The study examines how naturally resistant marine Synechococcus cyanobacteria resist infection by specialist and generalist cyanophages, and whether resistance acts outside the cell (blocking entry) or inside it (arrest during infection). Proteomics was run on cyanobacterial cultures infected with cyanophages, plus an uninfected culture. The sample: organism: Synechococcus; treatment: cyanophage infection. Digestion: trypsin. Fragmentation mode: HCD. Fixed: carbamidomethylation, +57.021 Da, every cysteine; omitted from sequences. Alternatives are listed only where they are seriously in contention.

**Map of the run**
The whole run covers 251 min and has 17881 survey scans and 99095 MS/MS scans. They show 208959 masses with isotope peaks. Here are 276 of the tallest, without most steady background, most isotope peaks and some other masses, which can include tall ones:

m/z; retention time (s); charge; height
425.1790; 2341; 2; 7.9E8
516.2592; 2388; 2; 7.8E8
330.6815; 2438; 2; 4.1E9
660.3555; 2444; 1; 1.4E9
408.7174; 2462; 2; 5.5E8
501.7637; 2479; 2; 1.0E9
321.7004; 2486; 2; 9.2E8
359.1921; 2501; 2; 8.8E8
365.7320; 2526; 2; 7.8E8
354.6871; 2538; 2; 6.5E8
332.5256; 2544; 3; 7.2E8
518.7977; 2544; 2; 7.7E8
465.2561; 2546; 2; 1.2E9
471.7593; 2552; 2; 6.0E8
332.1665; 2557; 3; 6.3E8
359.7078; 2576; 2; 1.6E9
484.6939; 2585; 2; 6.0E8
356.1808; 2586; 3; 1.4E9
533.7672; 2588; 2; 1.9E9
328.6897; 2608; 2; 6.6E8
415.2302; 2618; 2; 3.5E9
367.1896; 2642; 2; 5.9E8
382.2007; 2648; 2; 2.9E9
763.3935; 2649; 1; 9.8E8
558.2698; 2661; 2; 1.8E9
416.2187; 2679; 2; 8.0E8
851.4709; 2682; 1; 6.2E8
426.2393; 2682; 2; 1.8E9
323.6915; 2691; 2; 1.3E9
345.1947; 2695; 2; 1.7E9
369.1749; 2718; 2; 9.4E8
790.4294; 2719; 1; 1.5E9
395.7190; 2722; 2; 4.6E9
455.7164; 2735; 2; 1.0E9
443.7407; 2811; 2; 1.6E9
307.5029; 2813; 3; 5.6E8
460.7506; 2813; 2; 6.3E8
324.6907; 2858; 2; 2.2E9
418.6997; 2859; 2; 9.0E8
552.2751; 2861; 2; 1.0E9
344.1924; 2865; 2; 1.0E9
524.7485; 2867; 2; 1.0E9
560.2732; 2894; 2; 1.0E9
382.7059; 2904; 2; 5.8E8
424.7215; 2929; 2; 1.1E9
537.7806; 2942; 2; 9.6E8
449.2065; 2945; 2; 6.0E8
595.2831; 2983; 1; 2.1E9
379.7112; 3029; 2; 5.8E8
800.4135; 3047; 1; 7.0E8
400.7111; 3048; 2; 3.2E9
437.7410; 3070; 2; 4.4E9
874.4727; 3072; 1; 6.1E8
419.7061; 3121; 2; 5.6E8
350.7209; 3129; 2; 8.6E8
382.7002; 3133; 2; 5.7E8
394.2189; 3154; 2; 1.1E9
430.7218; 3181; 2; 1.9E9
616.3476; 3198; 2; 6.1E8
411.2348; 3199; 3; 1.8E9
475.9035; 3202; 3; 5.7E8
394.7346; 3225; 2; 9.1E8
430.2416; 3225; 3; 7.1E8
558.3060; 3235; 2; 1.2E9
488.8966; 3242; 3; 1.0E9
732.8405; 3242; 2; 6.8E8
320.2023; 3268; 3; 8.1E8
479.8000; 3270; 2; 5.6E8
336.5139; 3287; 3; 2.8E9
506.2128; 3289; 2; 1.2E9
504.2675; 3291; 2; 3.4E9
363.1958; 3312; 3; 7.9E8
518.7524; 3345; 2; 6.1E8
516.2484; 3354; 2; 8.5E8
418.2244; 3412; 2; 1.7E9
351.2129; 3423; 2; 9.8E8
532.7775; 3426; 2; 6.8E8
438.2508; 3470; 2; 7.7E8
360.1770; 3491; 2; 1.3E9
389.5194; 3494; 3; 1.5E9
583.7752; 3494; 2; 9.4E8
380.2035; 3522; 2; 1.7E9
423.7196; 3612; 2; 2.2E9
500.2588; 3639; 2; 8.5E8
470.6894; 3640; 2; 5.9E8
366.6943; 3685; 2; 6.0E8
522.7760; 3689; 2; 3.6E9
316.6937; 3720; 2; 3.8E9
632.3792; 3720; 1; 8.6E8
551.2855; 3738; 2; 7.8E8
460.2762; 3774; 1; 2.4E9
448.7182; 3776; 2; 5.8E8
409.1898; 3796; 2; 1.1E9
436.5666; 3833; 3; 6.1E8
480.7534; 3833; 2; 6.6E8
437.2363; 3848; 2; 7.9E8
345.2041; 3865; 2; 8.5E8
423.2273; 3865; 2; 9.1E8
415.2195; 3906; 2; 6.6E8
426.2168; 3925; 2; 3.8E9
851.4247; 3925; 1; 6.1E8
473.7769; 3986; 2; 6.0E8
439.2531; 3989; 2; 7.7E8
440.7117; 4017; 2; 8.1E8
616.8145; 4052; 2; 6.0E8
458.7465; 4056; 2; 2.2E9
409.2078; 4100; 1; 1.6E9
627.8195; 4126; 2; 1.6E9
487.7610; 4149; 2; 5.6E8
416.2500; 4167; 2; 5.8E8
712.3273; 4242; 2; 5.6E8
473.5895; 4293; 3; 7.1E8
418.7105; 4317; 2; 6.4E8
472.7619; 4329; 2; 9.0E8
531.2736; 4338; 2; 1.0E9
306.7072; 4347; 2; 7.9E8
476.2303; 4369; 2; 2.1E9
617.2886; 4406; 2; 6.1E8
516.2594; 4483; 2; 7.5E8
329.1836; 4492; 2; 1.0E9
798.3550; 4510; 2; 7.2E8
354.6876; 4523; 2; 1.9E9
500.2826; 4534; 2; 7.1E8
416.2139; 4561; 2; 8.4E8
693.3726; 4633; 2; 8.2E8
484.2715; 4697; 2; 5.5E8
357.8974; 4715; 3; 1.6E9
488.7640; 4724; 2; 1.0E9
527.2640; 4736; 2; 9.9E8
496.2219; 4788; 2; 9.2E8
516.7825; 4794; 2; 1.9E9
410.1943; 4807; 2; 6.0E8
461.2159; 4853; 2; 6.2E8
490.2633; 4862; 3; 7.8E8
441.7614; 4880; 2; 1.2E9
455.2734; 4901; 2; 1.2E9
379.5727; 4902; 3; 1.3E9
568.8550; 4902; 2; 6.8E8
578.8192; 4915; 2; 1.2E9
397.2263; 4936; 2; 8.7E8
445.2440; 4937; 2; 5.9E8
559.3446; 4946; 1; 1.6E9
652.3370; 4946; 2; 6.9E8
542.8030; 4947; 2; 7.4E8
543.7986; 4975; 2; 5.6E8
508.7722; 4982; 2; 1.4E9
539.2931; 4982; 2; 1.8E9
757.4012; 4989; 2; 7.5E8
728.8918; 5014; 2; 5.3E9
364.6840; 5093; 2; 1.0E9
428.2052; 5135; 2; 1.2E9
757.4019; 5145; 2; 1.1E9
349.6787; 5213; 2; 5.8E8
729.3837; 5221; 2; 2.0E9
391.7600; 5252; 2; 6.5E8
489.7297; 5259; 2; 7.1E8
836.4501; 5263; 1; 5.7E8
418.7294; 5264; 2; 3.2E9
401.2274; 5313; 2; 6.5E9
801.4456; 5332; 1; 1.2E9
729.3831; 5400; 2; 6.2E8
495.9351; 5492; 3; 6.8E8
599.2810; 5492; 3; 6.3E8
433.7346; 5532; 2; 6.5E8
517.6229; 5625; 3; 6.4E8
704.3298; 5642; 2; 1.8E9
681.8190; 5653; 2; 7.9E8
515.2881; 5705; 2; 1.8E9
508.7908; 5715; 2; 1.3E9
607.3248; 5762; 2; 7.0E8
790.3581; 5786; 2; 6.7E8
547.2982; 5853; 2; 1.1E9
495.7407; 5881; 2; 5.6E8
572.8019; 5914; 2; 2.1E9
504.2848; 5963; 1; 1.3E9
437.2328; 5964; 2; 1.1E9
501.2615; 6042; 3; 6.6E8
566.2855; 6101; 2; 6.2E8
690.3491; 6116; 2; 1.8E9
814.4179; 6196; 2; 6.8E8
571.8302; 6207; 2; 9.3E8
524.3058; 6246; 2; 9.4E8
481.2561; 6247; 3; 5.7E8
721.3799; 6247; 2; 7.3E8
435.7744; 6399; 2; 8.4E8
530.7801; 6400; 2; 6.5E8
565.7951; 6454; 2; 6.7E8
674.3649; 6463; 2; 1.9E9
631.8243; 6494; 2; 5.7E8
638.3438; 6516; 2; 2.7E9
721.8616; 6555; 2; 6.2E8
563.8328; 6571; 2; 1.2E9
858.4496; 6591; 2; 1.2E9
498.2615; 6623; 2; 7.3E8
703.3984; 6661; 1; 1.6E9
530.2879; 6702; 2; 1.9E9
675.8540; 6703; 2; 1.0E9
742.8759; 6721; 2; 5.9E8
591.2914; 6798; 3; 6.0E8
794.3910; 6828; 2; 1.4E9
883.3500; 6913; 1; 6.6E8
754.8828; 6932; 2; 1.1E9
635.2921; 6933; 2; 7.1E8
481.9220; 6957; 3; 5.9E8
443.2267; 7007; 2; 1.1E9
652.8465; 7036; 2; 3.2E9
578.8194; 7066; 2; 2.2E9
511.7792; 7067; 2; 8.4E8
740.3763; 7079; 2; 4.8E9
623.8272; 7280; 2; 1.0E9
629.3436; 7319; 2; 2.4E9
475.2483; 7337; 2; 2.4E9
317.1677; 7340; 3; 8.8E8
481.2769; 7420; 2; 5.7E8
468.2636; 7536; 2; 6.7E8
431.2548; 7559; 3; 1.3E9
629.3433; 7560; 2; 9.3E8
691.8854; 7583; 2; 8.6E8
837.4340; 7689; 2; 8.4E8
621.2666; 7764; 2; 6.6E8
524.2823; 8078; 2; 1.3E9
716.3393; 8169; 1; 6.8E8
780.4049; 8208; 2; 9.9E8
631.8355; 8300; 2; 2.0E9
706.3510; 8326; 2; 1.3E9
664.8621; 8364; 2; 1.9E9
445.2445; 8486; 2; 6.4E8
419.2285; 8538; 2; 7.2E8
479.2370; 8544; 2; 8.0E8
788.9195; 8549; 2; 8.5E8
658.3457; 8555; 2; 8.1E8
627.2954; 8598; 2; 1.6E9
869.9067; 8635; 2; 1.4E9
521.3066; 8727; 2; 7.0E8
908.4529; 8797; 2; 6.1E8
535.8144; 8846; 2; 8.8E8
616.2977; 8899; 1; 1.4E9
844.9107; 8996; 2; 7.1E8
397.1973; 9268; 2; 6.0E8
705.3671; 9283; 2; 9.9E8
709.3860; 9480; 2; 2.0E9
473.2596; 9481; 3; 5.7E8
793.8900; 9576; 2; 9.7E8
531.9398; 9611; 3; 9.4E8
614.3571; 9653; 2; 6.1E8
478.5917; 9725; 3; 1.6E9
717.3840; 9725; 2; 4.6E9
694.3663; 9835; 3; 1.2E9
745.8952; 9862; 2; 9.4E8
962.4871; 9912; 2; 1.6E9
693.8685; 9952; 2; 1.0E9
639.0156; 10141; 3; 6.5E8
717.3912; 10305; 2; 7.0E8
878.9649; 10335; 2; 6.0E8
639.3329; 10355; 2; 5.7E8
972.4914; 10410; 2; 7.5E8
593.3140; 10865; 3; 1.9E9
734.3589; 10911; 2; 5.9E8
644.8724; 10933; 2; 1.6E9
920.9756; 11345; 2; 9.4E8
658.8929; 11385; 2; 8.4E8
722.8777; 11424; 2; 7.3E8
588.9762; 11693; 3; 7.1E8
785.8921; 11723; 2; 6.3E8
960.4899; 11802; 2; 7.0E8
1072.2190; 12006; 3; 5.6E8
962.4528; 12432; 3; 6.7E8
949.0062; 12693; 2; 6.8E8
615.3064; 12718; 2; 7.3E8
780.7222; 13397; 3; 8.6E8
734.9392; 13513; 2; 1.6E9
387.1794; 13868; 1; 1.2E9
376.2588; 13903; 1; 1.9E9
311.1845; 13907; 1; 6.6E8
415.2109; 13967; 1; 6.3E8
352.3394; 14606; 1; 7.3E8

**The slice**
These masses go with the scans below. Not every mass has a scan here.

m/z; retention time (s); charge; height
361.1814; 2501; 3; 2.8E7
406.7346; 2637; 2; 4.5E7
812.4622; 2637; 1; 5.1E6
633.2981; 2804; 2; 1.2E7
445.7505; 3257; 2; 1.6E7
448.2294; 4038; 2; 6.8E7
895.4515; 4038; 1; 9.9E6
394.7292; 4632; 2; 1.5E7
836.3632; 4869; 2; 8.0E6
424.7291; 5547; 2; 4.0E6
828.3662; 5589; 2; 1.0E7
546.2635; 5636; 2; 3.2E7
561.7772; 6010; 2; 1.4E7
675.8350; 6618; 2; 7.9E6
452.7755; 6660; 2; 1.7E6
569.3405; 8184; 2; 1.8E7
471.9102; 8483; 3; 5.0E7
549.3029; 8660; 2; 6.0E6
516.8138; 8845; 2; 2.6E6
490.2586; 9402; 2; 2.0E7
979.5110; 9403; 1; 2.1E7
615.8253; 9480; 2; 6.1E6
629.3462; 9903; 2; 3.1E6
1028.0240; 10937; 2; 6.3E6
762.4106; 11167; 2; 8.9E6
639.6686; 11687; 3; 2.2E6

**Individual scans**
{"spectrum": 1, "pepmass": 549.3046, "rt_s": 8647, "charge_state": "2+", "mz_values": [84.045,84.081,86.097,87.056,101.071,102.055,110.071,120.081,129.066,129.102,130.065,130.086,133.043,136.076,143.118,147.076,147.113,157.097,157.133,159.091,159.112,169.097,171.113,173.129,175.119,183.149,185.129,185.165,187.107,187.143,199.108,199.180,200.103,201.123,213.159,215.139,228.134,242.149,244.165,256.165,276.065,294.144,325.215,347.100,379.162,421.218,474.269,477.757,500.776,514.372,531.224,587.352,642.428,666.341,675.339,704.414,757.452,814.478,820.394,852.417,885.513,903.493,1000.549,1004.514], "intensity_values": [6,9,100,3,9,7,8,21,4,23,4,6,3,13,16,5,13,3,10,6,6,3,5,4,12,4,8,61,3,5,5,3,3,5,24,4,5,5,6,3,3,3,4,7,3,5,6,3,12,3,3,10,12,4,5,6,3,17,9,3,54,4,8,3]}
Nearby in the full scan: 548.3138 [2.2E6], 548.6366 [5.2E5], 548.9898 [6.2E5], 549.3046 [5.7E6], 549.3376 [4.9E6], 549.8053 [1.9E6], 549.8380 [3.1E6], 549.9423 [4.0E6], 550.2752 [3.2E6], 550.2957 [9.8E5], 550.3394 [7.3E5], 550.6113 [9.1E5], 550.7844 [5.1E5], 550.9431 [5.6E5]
ID: PPTIEQWVK
Reliability: low
Other candidates: none in contention
Peak labels: 84.045 -> imm(E-H2O); 84.081 -> imm(K-NH3); 86.097 -> imm(L/I); 101.071 -> imm(Q); 102.055 -> imm(E); 129.102 -> y1-H2O+; 130.086 -> y1-NH3+; 147.113 -> y1+; 159.091 -> imm(W); 500.776 -> y8++; 666.341 -> b6+; 852.417 -> b7+; 903.493 -> y7+; 1000.549 -> y8+

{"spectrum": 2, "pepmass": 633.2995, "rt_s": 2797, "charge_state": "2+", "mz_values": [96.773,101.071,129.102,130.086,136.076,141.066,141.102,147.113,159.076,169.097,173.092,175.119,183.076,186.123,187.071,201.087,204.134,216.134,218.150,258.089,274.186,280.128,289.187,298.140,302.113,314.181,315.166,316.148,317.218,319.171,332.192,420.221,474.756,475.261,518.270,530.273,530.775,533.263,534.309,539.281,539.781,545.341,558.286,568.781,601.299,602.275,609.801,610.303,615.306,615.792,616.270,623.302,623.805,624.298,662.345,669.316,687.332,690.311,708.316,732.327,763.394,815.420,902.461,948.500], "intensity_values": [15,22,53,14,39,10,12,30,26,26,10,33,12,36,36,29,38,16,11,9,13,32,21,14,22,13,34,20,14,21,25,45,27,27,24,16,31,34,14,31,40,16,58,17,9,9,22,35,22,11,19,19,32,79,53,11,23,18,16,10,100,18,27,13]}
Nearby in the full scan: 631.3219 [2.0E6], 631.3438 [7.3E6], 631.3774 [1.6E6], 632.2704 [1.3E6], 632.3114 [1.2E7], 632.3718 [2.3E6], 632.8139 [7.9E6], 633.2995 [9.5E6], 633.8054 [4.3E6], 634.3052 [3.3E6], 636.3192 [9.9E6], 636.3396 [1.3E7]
ID: EAYSKEPGDAAK
Reliability: high
Other candidates: none in contention
Peak labels: 129.102 -> y1-H2O+; 130.086 -> y1-NH3+; 136.076 -> imm(Y); 147.113 -> y1+; 173.092 -> a2+; 183.076 -> b2-H2O+; 201.087 -> b2+; 218.150 -> y2+; 289.187 -> y3+; 533.263 -> y10++; 558.286 -> y6+; 568.781 -> y11++; 624.298 -> precursor-H2O++; 669.316 -> y7-H2O+; 687.332 -> y7+; 690.311 -> b6-H2O+; 708.316 -> b6+; 815.420 -> y8+; 902.461 -> y9+

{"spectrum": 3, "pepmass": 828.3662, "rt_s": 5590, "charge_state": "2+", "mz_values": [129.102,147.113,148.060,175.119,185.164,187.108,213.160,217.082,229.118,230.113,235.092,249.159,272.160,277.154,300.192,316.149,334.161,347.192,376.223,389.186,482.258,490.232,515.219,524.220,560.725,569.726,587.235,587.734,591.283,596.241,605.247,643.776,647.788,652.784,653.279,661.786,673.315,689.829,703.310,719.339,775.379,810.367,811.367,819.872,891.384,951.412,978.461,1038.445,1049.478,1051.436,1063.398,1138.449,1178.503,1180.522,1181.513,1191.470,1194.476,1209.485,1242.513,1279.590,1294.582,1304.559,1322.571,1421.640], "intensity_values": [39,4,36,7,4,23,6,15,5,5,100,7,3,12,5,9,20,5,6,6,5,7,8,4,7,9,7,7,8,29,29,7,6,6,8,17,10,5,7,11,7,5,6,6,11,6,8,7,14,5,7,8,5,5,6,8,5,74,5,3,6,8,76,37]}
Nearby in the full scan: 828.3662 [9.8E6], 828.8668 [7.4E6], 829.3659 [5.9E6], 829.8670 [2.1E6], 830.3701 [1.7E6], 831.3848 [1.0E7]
ID: KMETTQGDCSALVSE
Reliability: very high
Other candidates: none in contention
Peak labels: 148.060 -> y1+; 185.164 -> internal-LV-CO; 187.108 -> internal-VS; 213.160 -> internal-LV; 217.082 -> y2-H2O+; 230.113 -> internal-TQ; 235.092 -> y2+; 272.160 -> internal-SAL; 300.192 -> internal-LVS; 316.149 -> y3-H2O+; 334.161 -> y3+; 389.186 -> b3+; 490.232 -> b4+; 560.725 -> b10-H2O++; 569.726 -> b10++; 591.283 -> b5+; 596.241 -> b11-H2O++; 605.247 -> b11++; 652.784 -> b12-H2O++; 653.279 -> b12-NH3++; 661.786 -> b12++; 719.339 -> b6+; 891.384 -> b8+; 1138.449 -> b10+; 1191.470 -> b11-H2O+; 1209.485 -> b11+; 1294.582 -> a12+; 1304.559 -> b12-H2O+; 1322.571 -> b12+; 1421.640 -> b13+

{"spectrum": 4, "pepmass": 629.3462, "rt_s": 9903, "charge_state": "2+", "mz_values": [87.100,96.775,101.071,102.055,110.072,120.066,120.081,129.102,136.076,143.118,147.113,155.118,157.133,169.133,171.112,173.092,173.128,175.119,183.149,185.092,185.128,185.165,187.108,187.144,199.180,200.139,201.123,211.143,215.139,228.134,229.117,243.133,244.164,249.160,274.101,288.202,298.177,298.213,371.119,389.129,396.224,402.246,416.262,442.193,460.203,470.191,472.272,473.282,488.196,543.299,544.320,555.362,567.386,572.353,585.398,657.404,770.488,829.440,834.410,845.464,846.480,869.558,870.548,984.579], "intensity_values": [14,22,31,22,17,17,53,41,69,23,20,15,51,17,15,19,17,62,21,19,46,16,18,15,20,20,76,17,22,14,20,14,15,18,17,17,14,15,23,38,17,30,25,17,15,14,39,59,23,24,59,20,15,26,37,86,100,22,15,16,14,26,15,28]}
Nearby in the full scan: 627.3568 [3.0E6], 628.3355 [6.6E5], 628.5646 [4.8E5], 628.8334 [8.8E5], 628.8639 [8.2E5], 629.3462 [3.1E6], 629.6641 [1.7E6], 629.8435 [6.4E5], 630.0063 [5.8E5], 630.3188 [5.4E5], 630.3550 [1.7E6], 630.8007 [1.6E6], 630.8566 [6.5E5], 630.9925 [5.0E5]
ID: DGTDVLLQQLR
Reliability: very high
Other candidates: none in contention
Peak labels: 101.071 -> imm(Q); 175.119 -> y1+; 274.101 -> b3+; 288.202 -> y2+; 371.119 -> b4-H2O+; 389.129 -> b4+; 416.262 -> y3+; 460.203 -> a5+; 470.191 -> b5-H2O+; 488.196 -> b5+; 544.320 -> y4+; 657.404 -> y5+; 770.488 -> y6+; 869.558 -> y7+; 984.579 -> y8+

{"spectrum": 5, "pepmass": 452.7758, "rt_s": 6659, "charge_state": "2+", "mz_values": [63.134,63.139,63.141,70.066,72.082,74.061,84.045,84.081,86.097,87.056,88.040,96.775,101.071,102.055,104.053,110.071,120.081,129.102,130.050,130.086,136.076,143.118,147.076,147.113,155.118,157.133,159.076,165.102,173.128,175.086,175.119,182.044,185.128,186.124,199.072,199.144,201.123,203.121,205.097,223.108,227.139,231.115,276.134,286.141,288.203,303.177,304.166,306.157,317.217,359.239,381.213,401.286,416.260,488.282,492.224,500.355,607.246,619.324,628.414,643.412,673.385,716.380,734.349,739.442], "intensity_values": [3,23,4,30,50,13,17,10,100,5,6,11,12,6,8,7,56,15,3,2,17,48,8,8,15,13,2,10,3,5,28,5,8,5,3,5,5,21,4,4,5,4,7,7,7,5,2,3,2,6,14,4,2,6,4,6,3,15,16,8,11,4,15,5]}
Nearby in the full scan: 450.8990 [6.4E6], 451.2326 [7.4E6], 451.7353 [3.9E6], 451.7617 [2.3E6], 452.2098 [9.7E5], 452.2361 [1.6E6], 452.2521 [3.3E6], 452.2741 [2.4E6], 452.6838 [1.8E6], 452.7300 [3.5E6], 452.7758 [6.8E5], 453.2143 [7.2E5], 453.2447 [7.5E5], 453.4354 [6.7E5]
ID: FQQVLIR isolated at M+1
Reliability: moderate
Other candidates: none in contention
Peak labels: 72.082 -> imm(V); 84.045 -> imm(Q-NH3); 86.097 -> imm(L/I); 101.071 -> imm(Q); 120.081 -> imm(F); 175.119 -> y1+; 276.134 -> b2+; 288.203 -> y2+; 401.286 -> y3+; 500.355 -> y4+; 628.414 -> y5+; 739.442 -> y6-NH3+

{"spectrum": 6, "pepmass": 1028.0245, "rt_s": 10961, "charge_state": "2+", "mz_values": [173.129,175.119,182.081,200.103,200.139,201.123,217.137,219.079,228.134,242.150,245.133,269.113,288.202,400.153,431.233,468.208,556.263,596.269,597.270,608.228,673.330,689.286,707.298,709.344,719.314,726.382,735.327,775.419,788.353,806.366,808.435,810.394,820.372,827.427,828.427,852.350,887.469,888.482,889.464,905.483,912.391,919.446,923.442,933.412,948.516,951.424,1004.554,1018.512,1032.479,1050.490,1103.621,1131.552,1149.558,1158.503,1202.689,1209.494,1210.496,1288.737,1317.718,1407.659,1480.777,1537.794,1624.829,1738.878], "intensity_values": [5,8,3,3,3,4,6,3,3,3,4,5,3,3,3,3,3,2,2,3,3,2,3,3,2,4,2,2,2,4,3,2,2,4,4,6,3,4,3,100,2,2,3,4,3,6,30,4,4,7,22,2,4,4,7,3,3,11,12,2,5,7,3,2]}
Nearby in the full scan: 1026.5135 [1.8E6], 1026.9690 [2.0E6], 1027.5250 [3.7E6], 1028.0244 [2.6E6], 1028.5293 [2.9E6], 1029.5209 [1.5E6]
ID: no peptide assigned

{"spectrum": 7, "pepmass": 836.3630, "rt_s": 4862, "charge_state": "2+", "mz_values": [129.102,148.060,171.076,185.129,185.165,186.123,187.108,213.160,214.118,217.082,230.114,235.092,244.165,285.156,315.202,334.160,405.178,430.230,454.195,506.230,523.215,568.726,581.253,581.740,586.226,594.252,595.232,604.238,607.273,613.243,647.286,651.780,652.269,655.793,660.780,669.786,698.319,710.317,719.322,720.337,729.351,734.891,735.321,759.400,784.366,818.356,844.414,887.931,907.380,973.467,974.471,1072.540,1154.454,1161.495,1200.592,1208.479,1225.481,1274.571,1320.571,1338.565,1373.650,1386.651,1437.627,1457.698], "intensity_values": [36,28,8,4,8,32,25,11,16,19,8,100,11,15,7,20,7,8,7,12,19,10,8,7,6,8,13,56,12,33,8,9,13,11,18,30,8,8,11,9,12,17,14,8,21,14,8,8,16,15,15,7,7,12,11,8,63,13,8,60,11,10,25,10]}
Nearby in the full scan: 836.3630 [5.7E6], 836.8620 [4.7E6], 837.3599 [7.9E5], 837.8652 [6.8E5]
Against scan 3, the neutral mass is about 15.99 Da heavier. The peaks in common include scan 3's y1+, y2+ and y3+. Shifted by that mass: that scan's b3+ to 405.178, b4+ to 506.230, b5+ to 607.273, b8+ to 907.380, b10+ to 1154.454.
ID: KM(ox)ETTQGDCSALVSE
Reliability: very high
Other candidates: none in contention
Peak labels: 148.060 -> y1+; 185.129 -> internal-AL; 185.165 -> internal-LV-CO; 187.108 -> internal-VS; 213.160 -> internal-LV; 217.082 -> y2-H2O+; 230.114 -> internal-TQ; 235.092 -> y2+; 334.160 -> y3+; 405.178 -> b3+; 454.195 -> b8++; 506.230 -> b4+; 568.726 -> b10-H2O++; 604.238 -> b11-H2O++; 607.273 -> b5+; 613.243 -> b11++; 660.780 -> b12-H2O++; 669.786 -> b12++; 710.317 -> b13-H2O++; 719.322 -> b13++; 907.380 -> b8+; 1154.454 -> b10+; 1225.481 -> b11+; 1274.571 -> b12-CH4SO+; 1338.565 -> b12+; 1437.627 -> b13+

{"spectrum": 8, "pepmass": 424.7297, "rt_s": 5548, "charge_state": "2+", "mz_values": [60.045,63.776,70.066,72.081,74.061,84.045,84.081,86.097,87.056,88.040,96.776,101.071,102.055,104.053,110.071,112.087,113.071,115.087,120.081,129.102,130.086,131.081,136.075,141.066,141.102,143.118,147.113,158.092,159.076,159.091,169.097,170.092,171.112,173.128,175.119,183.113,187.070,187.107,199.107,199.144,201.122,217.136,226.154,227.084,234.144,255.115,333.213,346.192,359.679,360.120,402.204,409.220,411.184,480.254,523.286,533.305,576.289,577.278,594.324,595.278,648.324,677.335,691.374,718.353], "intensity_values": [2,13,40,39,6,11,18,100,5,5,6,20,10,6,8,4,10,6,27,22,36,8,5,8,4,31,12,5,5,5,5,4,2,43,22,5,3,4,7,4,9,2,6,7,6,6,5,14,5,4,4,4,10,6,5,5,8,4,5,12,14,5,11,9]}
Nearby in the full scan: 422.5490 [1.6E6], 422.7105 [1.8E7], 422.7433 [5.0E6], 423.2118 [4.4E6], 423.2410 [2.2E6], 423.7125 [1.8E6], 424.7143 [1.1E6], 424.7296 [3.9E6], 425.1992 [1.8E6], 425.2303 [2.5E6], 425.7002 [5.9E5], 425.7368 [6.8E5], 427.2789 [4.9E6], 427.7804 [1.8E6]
ID: no confident match

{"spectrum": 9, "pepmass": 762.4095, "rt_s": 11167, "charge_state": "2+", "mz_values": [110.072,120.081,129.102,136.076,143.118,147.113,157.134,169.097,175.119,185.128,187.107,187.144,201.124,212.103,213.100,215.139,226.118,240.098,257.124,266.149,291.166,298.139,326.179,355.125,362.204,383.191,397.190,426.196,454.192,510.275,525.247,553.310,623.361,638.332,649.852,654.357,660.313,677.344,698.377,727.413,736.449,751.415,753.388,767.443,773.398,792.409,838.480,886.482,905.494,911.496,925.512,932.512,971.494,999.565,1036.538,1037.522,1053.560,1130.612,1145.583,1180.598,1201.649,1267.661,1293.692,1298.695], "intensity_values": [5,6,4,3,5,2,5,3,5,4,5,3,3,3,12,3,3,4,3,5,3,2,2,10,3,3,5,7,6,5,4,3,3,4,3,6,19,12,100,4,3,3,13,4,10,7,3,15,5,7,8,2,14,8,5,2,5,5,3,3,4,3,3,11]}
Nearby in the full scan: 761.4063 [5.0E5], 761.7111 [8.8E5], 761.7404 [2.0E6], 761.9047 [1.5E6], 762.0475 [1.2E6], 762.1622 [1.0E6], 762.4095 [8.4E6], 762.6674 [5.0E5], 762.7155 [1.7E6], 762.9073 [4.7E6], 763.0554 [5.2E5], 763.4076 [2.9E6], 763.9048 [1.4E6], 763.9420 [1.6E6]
ID: GAPPAMILLPEQMR
Reliability: very high
Other candidates: none in contention
Peak labels: 169.097 -> internal-AP; 175.119 -> y1+; 226.118 -> b3+; 266.149 -> internal-APP; 397.190 -> internal-PPAM; 510.275 -> internal-PPAMI; 525.247 -> b6+; 623.361 -> internal-PPAMIL; 638.332 -> b7+; 649.852 -> y11++; 660.313 -> y5+; 698.377 -> y12++; 751.415 -> b8+; 773.398 -> y6+; 886.482 -> y7+; 999.565 -> y8+; 1130.612 -> y9+; 1201.649 -> y10+; 1298.695 -> y11+

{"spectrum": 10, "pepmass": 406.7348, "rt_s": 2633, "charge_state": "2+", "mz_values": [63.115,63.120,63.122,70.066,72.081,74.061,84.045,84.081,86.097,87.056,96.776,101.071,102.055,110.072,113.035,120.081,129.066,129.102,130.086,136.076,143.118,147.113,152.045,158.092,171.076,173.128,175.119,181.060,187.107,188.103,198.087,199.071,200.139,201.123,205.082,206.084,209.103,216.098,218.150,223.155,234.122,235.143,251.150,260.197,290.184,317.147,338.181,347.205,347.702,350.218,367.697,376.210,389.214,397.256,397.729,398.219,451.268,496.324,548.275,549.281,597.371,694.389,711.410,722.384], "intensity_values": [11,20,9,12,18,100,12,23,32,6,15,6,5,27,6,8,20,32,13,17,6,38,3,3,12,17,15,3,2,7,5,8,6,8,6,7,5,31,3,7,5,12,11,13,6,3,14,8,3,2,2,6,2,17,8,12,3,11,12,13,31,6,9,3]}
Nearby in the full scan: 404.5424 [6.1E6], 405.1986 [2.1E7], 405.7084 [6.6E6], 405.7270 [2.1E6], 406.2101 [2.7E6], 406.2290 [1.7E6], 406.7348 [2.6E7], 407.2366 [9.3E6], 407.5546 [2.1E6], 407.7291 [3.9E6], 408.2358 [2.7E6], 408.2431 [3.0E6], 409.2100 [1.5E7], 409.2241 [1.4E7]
ID: TNTVHIK
Reliability: very high
Other candidates: none in contention
Peak labels: 72.081 -> imm(V); 74.061 -> a1+; 84.081 -> imm(K-NH3); 86.097 -> imm(L/I); 87.056 -> imm(N); 110.072 -> imm(H); 129.102 -> y1-H2O+; 130.086 -> y1-NH3+; 147.113 -> y1+; 173.128 -> internal-TV-CO; 188.103 -> a2+; 198.087 -> b2-H2O+; 199.071 -> b2-NH3+; 201.123 -> internal-TV; 216.098 -> b2+; 223.155 -> internal-HI-CO; 251.150 -> internal-HI; 260.197 -> y2+; 290.184 -> y5-H2O++; 317.147 -> b3+; 338.181 -> internal-TVH; 347.205 -> y6-H2O++; 350.218 -> internal-VHI; 397.256 -> y3+; 397.729 -> precursor-H2O++; 398.219 -> precursor-NH3++; 451.268 -> internal-TVHI; 496.324 -> y4+; 597.371 -> y5+; 694.389 -> y6-NH3+; 711.410 -> y6+

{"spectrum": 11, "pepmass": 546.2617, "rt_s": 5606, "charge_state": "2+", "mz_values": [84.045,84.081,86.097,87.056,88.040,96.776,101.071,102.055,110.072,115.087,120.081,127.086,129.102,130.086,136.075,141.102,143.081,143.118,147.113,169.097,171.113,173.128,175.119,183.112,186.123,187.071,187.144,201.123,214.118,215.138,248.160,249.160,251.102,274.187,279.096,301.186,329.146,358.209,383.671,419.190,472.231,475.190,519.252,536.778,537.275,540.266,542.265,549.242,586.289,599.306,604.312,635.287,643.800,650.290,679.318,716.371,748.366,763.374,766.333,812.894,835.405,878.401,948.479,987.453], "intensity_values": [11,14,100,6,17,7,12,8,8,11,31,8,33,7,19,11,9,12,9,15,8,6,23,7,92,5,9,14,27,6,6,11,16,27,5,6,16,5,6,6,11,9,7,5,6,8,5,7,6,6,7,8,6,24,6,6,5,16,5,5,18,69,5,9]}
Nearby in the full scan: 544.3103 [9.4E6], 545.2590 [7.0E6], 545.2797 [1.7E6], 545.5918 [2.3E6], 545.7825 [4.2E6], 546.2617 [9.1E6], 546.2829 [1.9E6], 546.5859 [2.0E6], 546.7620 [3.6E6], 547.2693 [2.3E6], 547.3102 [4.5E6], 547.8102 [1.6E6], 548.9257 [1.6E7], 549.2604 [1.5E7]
ID: NVDITCDVR
Reliability: very high
Other candidates: none in contention
Peak labels: 86.097 -> imm(L/I); 87.056 -> a1+; 88.040 -> imm(D); 175.119 -> y1+; 186.123 -> a2+; 187.144 -> internal-IT-CO; 214.118 -> b2+; 215.138 -> internal-IT; 274.187 -> y2+; 329.146 -> b3+; 549.242 -> y4+; 650.290 -> y5+; 763.374 -> y6+; 878.401 -> y7+

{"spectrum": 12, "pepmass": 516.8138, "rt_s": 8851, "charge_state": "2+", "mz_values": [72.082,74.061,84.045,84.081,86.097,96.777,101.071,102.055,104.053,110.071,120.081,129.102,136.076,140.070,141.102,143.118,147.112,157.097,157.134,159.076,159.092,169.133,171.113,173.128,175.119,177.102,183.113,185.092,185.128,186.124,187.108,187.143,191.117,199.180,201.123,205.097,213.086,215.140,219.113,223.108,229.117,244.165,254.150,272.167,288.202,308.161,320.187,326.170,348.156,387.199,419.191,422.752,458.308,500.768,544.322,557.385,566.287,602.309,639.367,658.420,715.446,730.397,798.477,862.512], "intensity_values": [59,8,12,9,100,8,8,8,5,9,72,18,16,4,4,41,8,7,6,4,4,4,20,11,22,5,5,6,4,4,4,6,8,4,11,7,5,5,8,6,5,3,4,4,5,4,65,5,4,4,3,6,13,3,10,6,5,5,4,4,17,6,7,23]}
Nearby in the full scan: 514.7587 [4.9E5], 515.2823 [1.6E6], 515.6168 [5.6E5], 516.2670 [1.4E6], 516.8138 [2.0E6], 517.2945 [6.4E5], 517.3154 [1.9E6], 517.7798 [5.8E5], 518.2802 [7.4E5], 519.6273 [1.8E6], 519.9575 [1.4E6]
ID: AVFGTVALVR
Reliability: very high
Other candidates: none in contention
Peak labels: 72.082 -> imm(V); 74.061 -> imm(T); 86.097 -> imm(L/I); 120.081 -> imm(F); 143.118 -> a2+; 157.134 -> internal-AL-CO; 159.076 -> internal-GT; 171.113 -> b2+; 173.128 -> internal-TV-CO; 175.119 -> y1+; 177.102 -> internal-FG-CO; 183.113 -> internal-TV-H2O; 185.128 -> internal-AL; 201.123 -> internal-TV; 205.097 -> internal-FG; 422.752 -> y8-H2O++; 458.308 -> y4+; 658.420 -> y6+; 715.446 -> y7+; 862.512 -> y8+

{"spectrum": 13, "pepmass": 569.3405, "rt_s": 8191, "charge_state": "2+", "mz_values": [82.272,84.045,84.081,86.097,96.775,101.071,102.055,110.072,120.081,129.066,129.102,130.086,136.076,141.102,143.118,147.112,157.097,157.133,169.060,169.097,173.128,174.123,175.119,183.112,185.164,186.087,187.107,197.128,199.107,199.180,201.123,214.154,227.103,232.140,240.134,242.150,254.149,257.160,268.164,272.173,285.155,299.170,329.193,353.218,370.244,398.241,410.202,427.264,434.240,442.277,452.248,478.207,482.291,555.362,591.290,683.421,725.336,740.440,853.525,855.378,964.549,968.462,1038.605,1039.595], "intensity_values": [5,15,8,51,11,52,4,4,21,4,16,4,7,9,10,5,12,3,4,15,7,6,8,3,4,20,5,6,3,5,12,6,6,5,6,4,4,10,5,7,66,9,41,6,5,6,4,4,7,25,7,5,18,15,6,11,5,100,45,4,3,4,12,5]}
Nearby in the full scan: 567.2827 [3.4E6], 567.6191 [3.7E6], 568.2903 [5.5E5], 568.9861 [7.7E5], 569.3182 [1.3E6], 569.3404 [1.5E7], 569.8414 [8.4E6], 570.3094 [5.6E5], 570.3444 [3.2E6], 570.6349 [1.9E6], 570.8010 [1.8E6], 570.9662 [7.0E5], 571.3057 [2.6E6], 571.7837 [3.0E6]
ID: VGQLGQILGPR
Reliability: very high
Other candidates: none in contention
Peak labels: 84.045 -> imm(Q-NH3); 86.097 -> imm(L/I); 101.071 -> imm(Q); 129.102 -> a2+; 157.097 -> b2+; 175.119 -> y1+; 186.087 -> internal-GQ; 214.154 -> internal-QL-CO; 242.150 -> internal-QL; 257.160 -> a3+; 268.164 -> internal-LGP; 272.173 -> y2+; 285.155 -> b3+; 299.170 -> internal-GQL; 329.193 -> y3+; 370.244 -> a4+; 398.241 -> b4+; 427.264 -> y8++; 442.277 -> y4+; 555.362 -> y5+; 683.421 -> y6+; 740.440 -> y7+; 853.525 -> y8+; 964.549 -> y9-NH3+; 1038.605 -> y10+

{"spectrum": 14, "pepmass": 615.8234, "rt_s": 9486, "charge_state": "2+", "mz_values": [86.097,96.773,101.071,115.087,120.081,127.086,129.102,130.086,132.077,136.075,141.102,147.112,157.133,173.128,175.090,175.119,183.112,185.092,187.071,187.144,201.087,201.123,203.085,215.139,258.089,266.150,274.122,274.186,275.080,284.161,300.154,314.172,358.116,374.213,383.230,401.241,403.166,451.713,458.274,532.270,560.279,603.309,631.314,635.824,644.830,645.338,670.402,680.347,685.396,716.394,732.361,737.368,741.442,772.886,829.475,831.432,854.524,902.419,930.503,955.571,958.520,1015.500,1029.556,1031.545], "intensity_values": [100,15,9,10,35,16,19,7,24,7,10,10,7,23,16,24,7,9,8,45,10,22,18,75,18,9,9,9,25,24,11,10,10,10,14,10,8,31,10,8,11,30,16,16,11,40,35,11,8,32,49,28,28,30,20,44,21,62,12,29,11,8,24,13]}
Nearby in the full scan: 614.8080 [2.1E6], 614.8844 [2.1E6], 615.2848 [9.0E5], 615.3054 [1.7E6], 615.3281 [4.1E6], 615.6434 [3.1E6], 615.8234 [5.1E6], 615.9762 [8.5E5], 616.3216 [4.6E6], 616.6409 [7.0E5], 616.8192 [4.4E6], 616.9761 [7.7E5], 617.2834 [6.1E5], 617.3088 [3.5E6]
ID: TLLPCPMLER isolated at M+1
Reliability: moderate
Other candidates: none in contention
Peak labels: 86.097 -> imm(L/I); 175.119 -> y1+; 187.144 -> a2+; 215.139 -> b2+; 451.713 -> y7++; 645.338 -> y5+; 902.419 -> y7+; 1015.500 -> y8+

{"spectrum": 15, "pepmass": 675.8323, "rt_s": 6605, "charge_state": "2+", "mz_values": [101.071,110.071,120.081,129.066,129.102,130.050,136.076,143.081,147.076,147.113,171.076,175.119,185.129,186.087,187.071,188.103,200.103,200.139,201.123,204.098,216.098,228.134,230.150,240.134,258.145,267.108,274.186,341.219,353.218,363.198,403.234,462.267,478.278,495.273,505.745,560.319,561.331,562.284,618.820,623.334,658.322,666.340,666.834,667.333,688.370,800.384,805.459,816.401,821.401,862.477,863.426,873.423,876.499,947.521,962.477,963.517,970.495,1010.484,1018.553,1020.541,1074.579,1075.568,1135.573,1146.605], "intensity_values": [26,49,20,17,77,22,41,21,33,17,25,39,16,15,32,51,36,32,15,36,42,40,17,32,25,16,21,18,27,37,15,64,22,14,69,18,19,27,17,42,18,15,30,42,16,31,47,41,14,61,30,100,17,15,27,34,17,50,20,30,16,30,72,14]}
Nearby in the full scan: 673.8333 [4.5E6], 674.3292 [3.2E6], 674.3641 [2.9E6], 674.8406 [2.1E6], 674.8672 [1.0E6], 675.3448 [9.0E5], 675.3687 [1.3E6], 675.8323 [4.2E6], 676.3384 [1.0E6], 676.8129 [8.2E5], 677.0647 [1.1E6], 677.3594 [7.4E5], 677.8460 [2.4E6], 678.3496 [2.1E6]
ID: unknown
A peptide near this m/z would explain some peaks: NLLHGPMQEVGR, charge 2, m/z 675.85; its peaks: 175.119 -> y1+; 228.134 -> b2+; 341.219 -> b3+; 478.278 -> b4+; 816.401 -> y7+; 873.423 -> y8+; 1010.484 -> y9+

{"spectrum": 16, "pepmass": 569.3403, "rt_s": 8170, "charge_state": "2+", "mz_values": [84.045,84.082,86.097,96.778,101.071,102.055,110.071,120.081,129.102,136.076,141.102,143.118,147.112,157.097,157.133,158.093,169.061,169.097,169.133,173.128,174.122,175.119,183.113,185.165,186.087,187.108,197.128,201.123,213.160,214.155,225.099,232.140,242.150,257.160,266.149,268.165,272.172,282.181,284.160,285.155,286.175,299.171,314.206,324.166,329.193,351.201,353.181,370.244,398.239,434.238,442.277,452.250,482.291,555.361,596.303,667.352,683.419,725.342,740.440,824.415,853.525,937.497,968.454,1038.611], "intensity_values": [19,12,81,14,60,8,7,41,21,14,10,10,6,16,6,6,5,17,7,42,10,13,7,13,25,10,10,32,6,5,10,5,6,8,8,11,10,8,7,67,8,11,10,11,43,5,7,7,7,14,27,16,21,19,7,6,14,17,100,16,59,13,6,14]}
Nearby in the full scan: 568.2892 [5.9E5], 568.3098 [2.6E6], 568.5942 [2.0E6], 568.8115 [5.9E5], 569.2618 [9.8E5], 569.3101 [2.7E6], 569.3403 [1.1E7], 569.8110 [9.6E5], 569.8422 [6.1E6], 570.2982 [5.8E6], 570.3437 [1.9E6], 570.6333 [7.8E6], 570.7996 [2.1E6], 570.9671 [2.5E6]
Same precursor as scan 13 and at about the same time. Recurring here: scan 13's y2+, y3+, y4+, y5+, y6+, y7+, y8+ and y10+.
ID: VGQLGQILGPR
Reliability: very high
Other candidates: none in contention
Peak labels: 84.045 -> imm(Q-NH3); 86.097 -> imm(L/I); 101.071 -> imm(Q); 129.102 -> a2+; 157.097 -> b2+; 158.093 -> y1-NH3+; 175.119 -> y1+; 186.087 -> internal-GQ; 214.155 -> internal-QL-CO; 242.150 -> internal-QL; 257.160 -> a3+; 268.165 -> internal-LGP; 272.172 -> y2+; 285.155 -> b3+; 299.171 -> internal-GQL; 329.193 -> y3+; 370.244 -> a4+; 398.239 -> b4+; 442.277 -> y4+; 555.361 -> y5+; 683.419 -> y6+; 740.440 -> y7+; 853.525 -> y8+; 1038.611 -> y10+

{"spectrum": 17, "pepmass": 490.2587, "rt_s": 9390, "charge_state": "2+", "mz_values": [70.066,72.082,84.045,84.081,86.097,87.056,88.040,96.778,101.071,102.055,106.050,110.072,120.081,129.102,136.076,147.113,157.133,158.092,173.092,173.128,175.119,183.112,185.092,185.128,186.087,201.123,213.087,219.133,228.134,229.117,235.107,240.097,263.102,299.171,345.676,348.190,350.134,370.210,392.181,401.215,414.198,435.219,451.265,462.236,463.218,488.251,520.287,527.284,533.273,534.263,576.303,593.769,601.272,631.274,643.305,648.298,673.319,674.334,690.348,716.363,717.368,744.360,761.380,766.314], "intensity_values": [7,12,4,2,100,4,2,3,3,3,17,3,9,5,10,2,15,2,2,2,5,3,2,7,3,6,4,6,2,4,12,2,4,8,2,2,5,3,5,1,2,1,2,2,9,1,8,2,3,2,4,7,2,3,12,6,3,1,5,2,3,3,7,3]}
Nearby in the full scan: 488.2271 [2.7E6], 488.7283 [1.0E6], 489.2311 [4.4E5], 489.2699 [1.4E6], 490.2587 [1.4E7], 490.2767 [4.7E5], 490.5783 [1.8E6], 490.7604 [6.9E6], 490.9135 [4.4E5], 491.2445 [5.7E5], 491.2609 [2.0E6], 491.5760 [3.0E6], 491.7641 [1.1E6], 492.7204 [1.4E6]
ID: LDYAINALS
Reliability: very high
Other candidates: none in contention
Peak labels: 86.097 -> imm(L/I); 87.056 -> imm(N); 88.040 -> y1-H2O+; 106.050 -> y1+; 136.076 -> imm(Y); 157.133 -> internal-AI-CO; 158.092 -> internal-NA-CO; 185.128 -> internal-AI; 186.087 -> internal-NA; 201.123 -> a2+; 219.133 -> y2+; 228.134 -> internal-IN; 229.117 -> b2+; 235.107 -> internal-YA; 299.171 -> internal-AIN; 348.190 -> internal-YAI; 350.134 -> internal-DYA; 370.210 -> internal-AINA; 392.181 -> b3+; 462.236 -> internal-YAIN; 463.218 -> b4+; 576.303 -> b5+; 673.319 -> b6-NH3+; 690.348 -> b6+; 744.360 -> b7-NH3+; 761.380 -> b7+

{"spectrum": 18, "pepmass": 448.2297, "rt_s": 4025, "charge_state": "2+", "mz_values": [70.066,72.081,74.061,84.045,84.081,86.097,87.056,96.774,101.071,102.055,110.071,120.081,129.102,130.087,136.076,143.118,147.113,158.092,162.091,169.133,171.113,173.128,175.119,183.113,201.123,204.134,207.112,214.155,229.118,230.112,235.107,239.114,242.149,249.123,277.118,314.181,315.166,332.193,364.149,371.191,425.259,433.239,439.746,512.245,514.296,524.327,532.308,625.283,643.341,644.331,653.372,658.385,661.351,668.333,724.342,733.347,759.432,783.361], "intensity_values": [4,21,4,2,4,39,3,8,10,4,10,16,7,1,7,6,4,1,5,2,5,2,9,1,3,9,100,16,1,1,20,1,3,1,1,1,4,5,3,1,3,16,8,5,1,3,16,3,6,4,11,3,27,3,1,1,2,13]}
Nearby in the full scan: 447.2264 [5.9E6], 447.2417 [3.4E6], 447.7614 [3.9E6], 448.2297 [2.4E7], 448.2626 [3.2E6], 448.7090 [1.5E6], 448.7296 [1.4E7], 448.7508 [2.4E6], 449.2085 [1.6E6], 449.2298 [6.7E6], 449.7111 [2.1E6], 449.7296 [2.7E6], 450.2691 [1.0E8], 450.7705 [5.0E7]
ID: SFEVTQGK
Reliability: very high
Other candidates: none in contention
Peak labels: 72.081 -> imm(V); 74.061 -> imm(T); 84.045 -> imm(E-H2O); 84.081 -> imm(K-NH3); 101.071 -> imm(Q); 102.055 -> imm(E); 120.081 -> imm(F); 129.102 -> y1-H2O+; 130.087 -> y1-NH3+; 147.113 -> y1+; 173.128 -> internal-VT-CO; 183.113 -> internal-VT-H2O; 201.123 -> internal-VT; 204.134 -> y2+; 207.112 -> a2+; 229.118 -> internal-EV; 230.112 -> internal-TQ; 235.107 -> b2+; 249.123 -> internal-FE-CO; 277.118 -> internal-FE; 314.181 -> y3-H2O+; 315.166 -> y3-NH3+; 332.193 -> y3+; 364.149 -> b3+; 433.239 -> y4+; 514.296 -> y5-H2O+; 532.308 -> y5+; 643.341 -> y6-H2O+; 661.351 -> y6+

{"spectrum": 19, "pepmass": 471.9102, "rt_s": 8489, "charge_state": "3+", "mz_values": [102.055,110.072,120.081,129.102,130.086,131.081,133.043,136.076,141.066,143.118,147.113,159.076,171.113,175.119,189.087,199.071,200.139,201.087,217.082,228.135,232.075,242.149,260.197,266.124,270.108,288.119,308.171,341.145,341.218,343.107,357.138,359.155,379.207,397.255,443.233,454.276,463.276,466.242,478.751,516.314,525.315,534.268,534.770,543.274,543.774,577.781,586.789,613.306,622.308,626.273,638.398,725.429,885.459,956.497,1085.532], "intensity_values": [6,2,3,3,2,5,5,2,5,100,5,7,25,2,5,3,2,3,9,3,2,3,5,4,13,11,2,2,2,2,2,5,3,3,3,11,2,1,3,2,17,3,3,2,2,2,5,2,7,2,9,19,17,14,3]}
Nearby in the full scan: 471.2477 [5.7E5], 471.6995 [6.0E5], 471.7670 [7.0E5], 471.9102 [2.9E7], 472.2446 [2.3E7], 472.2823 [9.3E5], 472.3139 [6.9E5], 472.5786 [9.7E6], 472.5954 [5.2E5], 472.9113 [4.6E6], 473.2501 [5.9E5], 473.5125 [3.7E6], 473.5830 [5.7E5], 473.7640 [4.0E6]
ID: GIASEACSLAGHLK
Reliability: very high
Other candidates: none in contention
Peak labels: 102.055 -> imm(E); 110.072 -> imm(H); 129.102 -> y1-H2O+; 130.086 -> y1-NH3+; 131.081 -> internal-AS-CO; 133.043 -> imm(C(cam)); 141.066 -> internal-AS-H2O; 143.118 -> a2+; 147.113 -> y1+; 159.076 -> internal-AS; 171.113 -> b2+; 189.087 -> internal-SE-CO; 199.071 -> internal-SE-H2O; 201.087 -> internal-EA; 217.082 -> internal-SE; 232.075 -> internal-AC; 242.149 -> b3+; 260.197 -> y2+; 266.124 -> internal-AGH; 270.108 -> internal-ASE-H2O; 288.119 -> internal-ASE; 308.171 -> internal-GHL; 359.155 -> internal-ASEA; 379.207 -> internal-LAGH; 397.255 -> y3+; 443.233 -> y8++; 454.276 -> y4+; 478.751 -> y9++; 525.315 -> y5+; 534.268 -> y10-H2O++; 534.770 -> y10-H2O++ isotope; 543.274 -> y10++; 543.774 -> y10++ isotope; 577.781 -> y11-H2O++; 586.789 -> y11++; 613.306 -> y12-H2O++; 622.308 -> y12++; 638.398 -> y6+; 725.429 -> y7+; 885.459 -> y8+; 956.497 -> y9+; 1085.532 -> y10+

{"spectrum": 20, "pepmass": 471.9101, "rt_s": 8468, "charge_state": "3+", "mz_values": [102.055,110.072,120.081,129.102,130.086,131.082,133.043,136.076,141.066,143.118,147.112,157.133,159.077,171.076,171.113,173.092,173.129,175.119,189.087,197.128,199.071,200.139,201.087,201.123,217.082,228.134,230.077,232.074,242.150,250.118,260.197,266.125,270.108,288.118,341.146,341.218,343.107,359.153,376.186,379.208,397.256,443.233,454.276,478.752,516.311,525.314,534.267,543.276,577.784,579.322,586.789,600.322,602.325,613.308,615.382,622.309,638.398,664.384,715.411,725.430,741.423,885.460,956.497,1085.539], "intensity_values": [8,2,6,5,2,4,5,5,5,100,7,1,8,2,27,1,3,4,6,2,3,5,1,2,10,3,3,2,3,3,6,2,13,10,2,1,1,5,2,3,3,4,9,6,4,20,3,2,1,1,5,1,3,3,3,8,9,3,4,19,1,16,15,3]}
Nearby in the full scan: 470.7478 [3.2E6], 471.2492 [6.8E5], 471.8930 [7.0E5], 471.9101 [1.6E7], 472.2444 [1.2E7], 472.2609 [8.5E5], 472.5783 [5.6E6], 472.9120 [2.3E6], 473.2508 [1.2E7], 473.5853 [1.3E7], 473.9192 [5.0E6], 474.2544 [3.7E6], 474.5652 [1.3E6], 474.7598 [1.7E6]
Same precursor as scan 19 and at about the same time. Recurring here: that scan's y8+, y8++, y9+, y9++, y10+, y10++, y11++ and y12++.
ID: GIASEACSLAGHLK
Reliability: very high
Other candidates: none in contention
Peak labels: 102.055 -> imm(E); 110.072 -> imm(H); 129.102 -> y1-H2O+; 130.086 -> y1-NH3+; 131.082 -> internal-AS-CO; 133.043 -> imm(C(cam)); 141.066 -> internal-AS-H2O; 143.118 -> a2+; 147.112 -> y1+; 159.077 -> internal-AS; 171.113 -> b2+; 173.092 -> internal-EA-CO; 173.129 -> internal-SL-CO; 189.087 -> internal-SE-CO; 199.071 -> internal-SE-H2O; 201.087 -> internal-EA; 201.123 -> internal-SL; 217.082 -> internal-SE; 232.074 -> internal-AC; 242.150 -> b3+; 260.197 -> y2+; 266.125 -> internal-AGH; 270.108 -> internal-ASE-H2O; 288.118 -> internal-ASE; 359.153 -> internal-ASEA; 379.208 -> internal-LAGH; 397.256 -> y3+; 443.233 -> y8++; 454.276 -> y4+; 478.752 -> y9++; 525.314 -> y5+; 534.267 -> y10-H2O++; 543.276 -> y10++; 577.784 -> y11-H2O++; 586.789 -> y11++; 613.308 -> y12-H2O++; 622.309 -> y12++; 638.398 -> y6+; 725.430 -> y7+; 885.460 -> y8+; 956.497 -> y9+; 1085.539 -> y10+

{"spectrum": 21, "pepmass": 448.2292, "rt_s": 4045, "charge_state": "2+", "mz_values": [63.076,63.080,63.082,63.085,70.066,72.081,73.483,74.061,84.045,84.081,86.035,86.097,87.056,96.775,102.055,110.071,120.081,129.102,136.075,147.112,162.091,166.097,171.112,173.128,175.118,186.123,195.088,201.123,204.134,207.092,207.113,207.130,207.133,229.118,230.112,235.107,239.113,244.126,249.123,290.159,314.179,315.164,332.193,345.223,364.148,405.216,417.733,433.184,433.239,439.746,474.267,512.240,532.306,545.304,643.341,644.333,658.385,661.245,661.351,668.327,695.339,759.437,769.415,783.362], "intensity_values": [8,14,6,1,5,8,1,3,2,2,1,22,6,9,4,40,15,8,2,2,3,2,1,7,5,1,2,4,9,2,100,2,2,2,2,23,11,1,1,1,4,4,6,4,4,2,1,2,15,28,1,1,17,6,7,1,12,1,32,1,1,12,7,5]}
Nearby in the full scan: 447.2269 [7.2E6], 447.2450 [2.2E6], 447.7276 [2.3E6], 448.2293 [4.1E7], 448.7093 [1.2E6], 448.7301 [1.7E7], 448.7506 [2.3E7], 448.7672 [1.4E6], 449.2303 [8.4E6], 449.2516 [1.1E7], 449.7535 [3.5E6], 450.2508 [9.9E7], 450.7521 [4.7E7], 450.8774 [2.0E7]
The same precursor as scan 18 and at about the same time. Recurring here: scan 18's b2+, b3+, y1+, y2+, y3+, y4+, y5+ and y6+.
ID: SFEVTQGK
Reliability: very high
Other candidates: none in contention
Peak labels: 72.081 -> imm(V); 74.061 -> imm(T); 84.045 -> imm(E-H2O); 84.081 -> imm(K-NH3); 102.055 -> imm(E); 120.081 -> imm(F); 129.102 -> y1-H2O+; 147.112 -> y1+; 173.128 -> internal-VT-CO; 186.123 -> y2-H2O+; 201.123 -> internal-VT; 204.134 -> y2+; 207.113 -> a2+; 229.118 -> internal-EV; 230.112 -> internal-TQ; 235.107 -> b2+; 314.179 -> y3-H2O+; 315.164 -> y3-NH3+; 332.193 -> y3+; 364.148 -> b3+; 433.239 -> y4+; 532.306 -> y5+; 643.341 -> y6-H2O+; 661.351 -> y6+

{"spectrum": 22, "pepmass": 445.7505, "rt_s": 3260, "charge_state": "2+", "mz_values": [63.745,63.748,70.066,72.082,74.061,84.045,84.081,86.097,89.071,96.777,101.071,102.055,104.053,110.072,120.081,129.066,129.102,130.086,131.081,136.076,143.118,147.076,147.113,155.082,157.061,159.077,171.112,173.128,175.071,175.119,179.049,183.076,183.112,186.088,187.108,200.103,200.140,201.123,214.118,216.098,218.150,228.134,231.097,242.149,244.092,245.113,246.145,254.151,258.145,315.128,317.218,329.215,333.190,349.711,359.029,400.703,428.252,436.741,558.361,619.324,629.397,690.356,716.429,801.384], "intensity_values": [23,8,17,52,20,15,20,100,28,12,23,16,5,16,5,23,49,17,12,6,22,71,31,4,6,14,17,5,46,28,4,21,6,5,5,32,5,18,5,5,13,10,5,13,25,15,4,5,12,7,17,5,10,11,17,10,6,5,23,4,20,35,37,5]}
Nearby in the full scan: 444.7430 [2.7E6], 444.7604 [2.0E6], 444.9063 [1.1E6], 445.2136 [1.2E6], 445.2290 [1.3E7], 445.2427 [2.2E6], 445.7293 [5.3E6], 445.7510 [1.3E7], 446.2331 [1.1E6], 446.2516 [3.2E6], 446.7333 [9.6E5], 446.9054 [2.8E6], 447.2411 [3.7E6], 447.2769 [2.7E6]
ID: SSSAIQVAK
Reliability: very high
Other candidates: none in contention
Peak labels: 72.082 -> imm(V); 84.045 -> imm(Q-NH3); 84.081 -> imm(K-NH3); 86.097 -> imm(L/I); 101.071 -> imm(Q); 129.102 -> y1-H2O+; 130.086 -> y1-NH3+; 131.081 -> internal-SA-CO; 143.118 -> internal-VA-CO; 147.076 -> a2+; 147.113 -> y1+; 157.061 -> b2-H2O+; 159.077 -> internal-SA; 171.112 -> internal-VA; 175.071 -> b2+; 200.140 -> y2-H2O+; 201.123 -> y2-NH3+; 218.150 -> y2+; 228.134 -> internal-QV; 242.149 -> internal-IQ; 244.092 -> b3-H2O+; 315.128 -> b4-H2O+; 317.218 -> y3+; 349.711 -> y7-H2O++; 428.252 -> y4-NH3+; 436.741 -> precursor-H2O++; 558.361 -> y5+; 629.397 -> y6+; 716.429 -> y7+

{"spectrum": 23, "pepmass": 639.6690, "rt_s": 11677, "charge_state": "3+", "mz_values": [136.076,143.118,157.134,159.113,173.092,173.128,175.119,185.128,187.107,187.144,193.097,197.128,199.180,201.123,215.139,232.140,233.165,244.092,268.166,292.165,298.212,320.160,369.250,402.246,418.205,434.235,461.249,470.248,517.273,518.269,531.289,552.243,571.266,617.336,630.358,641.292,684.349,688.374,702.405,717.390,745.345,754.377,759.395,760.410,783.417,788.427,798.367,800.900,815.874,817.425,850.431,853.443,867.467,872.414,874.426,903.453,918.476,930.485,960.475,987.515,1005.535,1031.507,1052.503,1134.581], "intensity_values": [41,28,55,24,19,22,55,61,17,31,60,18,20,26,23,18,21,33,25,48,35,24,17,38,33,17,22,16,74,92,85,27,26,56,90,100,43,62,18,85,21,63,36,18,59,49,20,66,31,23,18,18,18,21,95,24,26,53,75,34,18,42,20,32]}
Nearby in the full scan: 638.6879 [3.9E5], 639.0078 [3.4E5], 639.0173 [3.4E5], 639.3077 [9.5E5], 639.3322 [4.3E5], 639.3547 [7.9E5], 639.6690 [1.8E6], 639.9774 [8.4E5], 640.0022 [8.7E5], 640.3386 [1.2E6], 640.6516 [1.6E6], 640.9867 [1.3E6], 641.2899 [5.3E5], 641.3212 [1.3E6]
ID: KNAPCIVFIDEIDAVGR
Reliability: very high
Other candidates: none in contention
Peak labels: 175.119 -> y1+; 232.140 -> y2+; 402.246 -> y4+; 517.273 -> y5+; 571.266 -> b5+; 630.358 -> y6+; 684.349 -> b6+; 759.395 -> y7+; 783.417 -> b7+; 874.426 -> y8+; 930.485 -> b8+; 987.515 -> y9+; 1134.581 -> y10+

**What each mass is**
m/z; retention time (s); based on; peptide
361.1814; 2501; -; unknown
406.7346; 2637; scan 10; TNTVHIK
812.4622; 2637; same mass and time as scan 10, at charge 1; TNTVHIK
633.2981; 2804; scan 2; EAYSKEPGDAAK
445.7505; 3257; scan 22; SSSAIQVAK
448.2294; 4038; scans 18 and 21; SFEVTQGK
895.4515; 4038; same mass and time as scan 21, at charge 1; SFEVTQGK
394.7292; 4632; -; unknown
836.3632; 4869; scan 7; KM(ox)ETTQGDCSALVSE
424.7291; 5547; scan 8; unknown
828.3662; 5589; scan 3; KMETTQGDCSALVSE
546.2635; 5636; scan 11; NVDITCDVR
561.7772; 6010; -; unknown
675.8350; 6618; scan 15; unknown
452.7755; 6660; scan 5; FQQVLIR isolated at M+1 (uncertain)
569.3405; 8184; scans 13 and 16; VGQLGQILGPR
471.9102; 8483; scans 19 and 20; GIASEACSLAGHLK
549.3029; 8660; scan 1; PPTIEQWVK (uncertain)
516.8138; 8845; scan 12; AVFGTVALVR
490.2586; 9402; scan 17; LDYAINALS
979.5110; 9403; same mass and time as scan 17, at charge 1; LDYAINALS
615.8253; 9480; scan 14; TLLPCPMLER isolated at M+1 (uncertain)
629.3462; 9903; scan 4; DGTDVLLQQLR
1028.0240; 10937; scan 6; unknown
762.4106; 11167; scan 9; GAPPAMILLPEQMR
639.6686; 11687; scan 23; KNAPCIVFIDEIDAVGR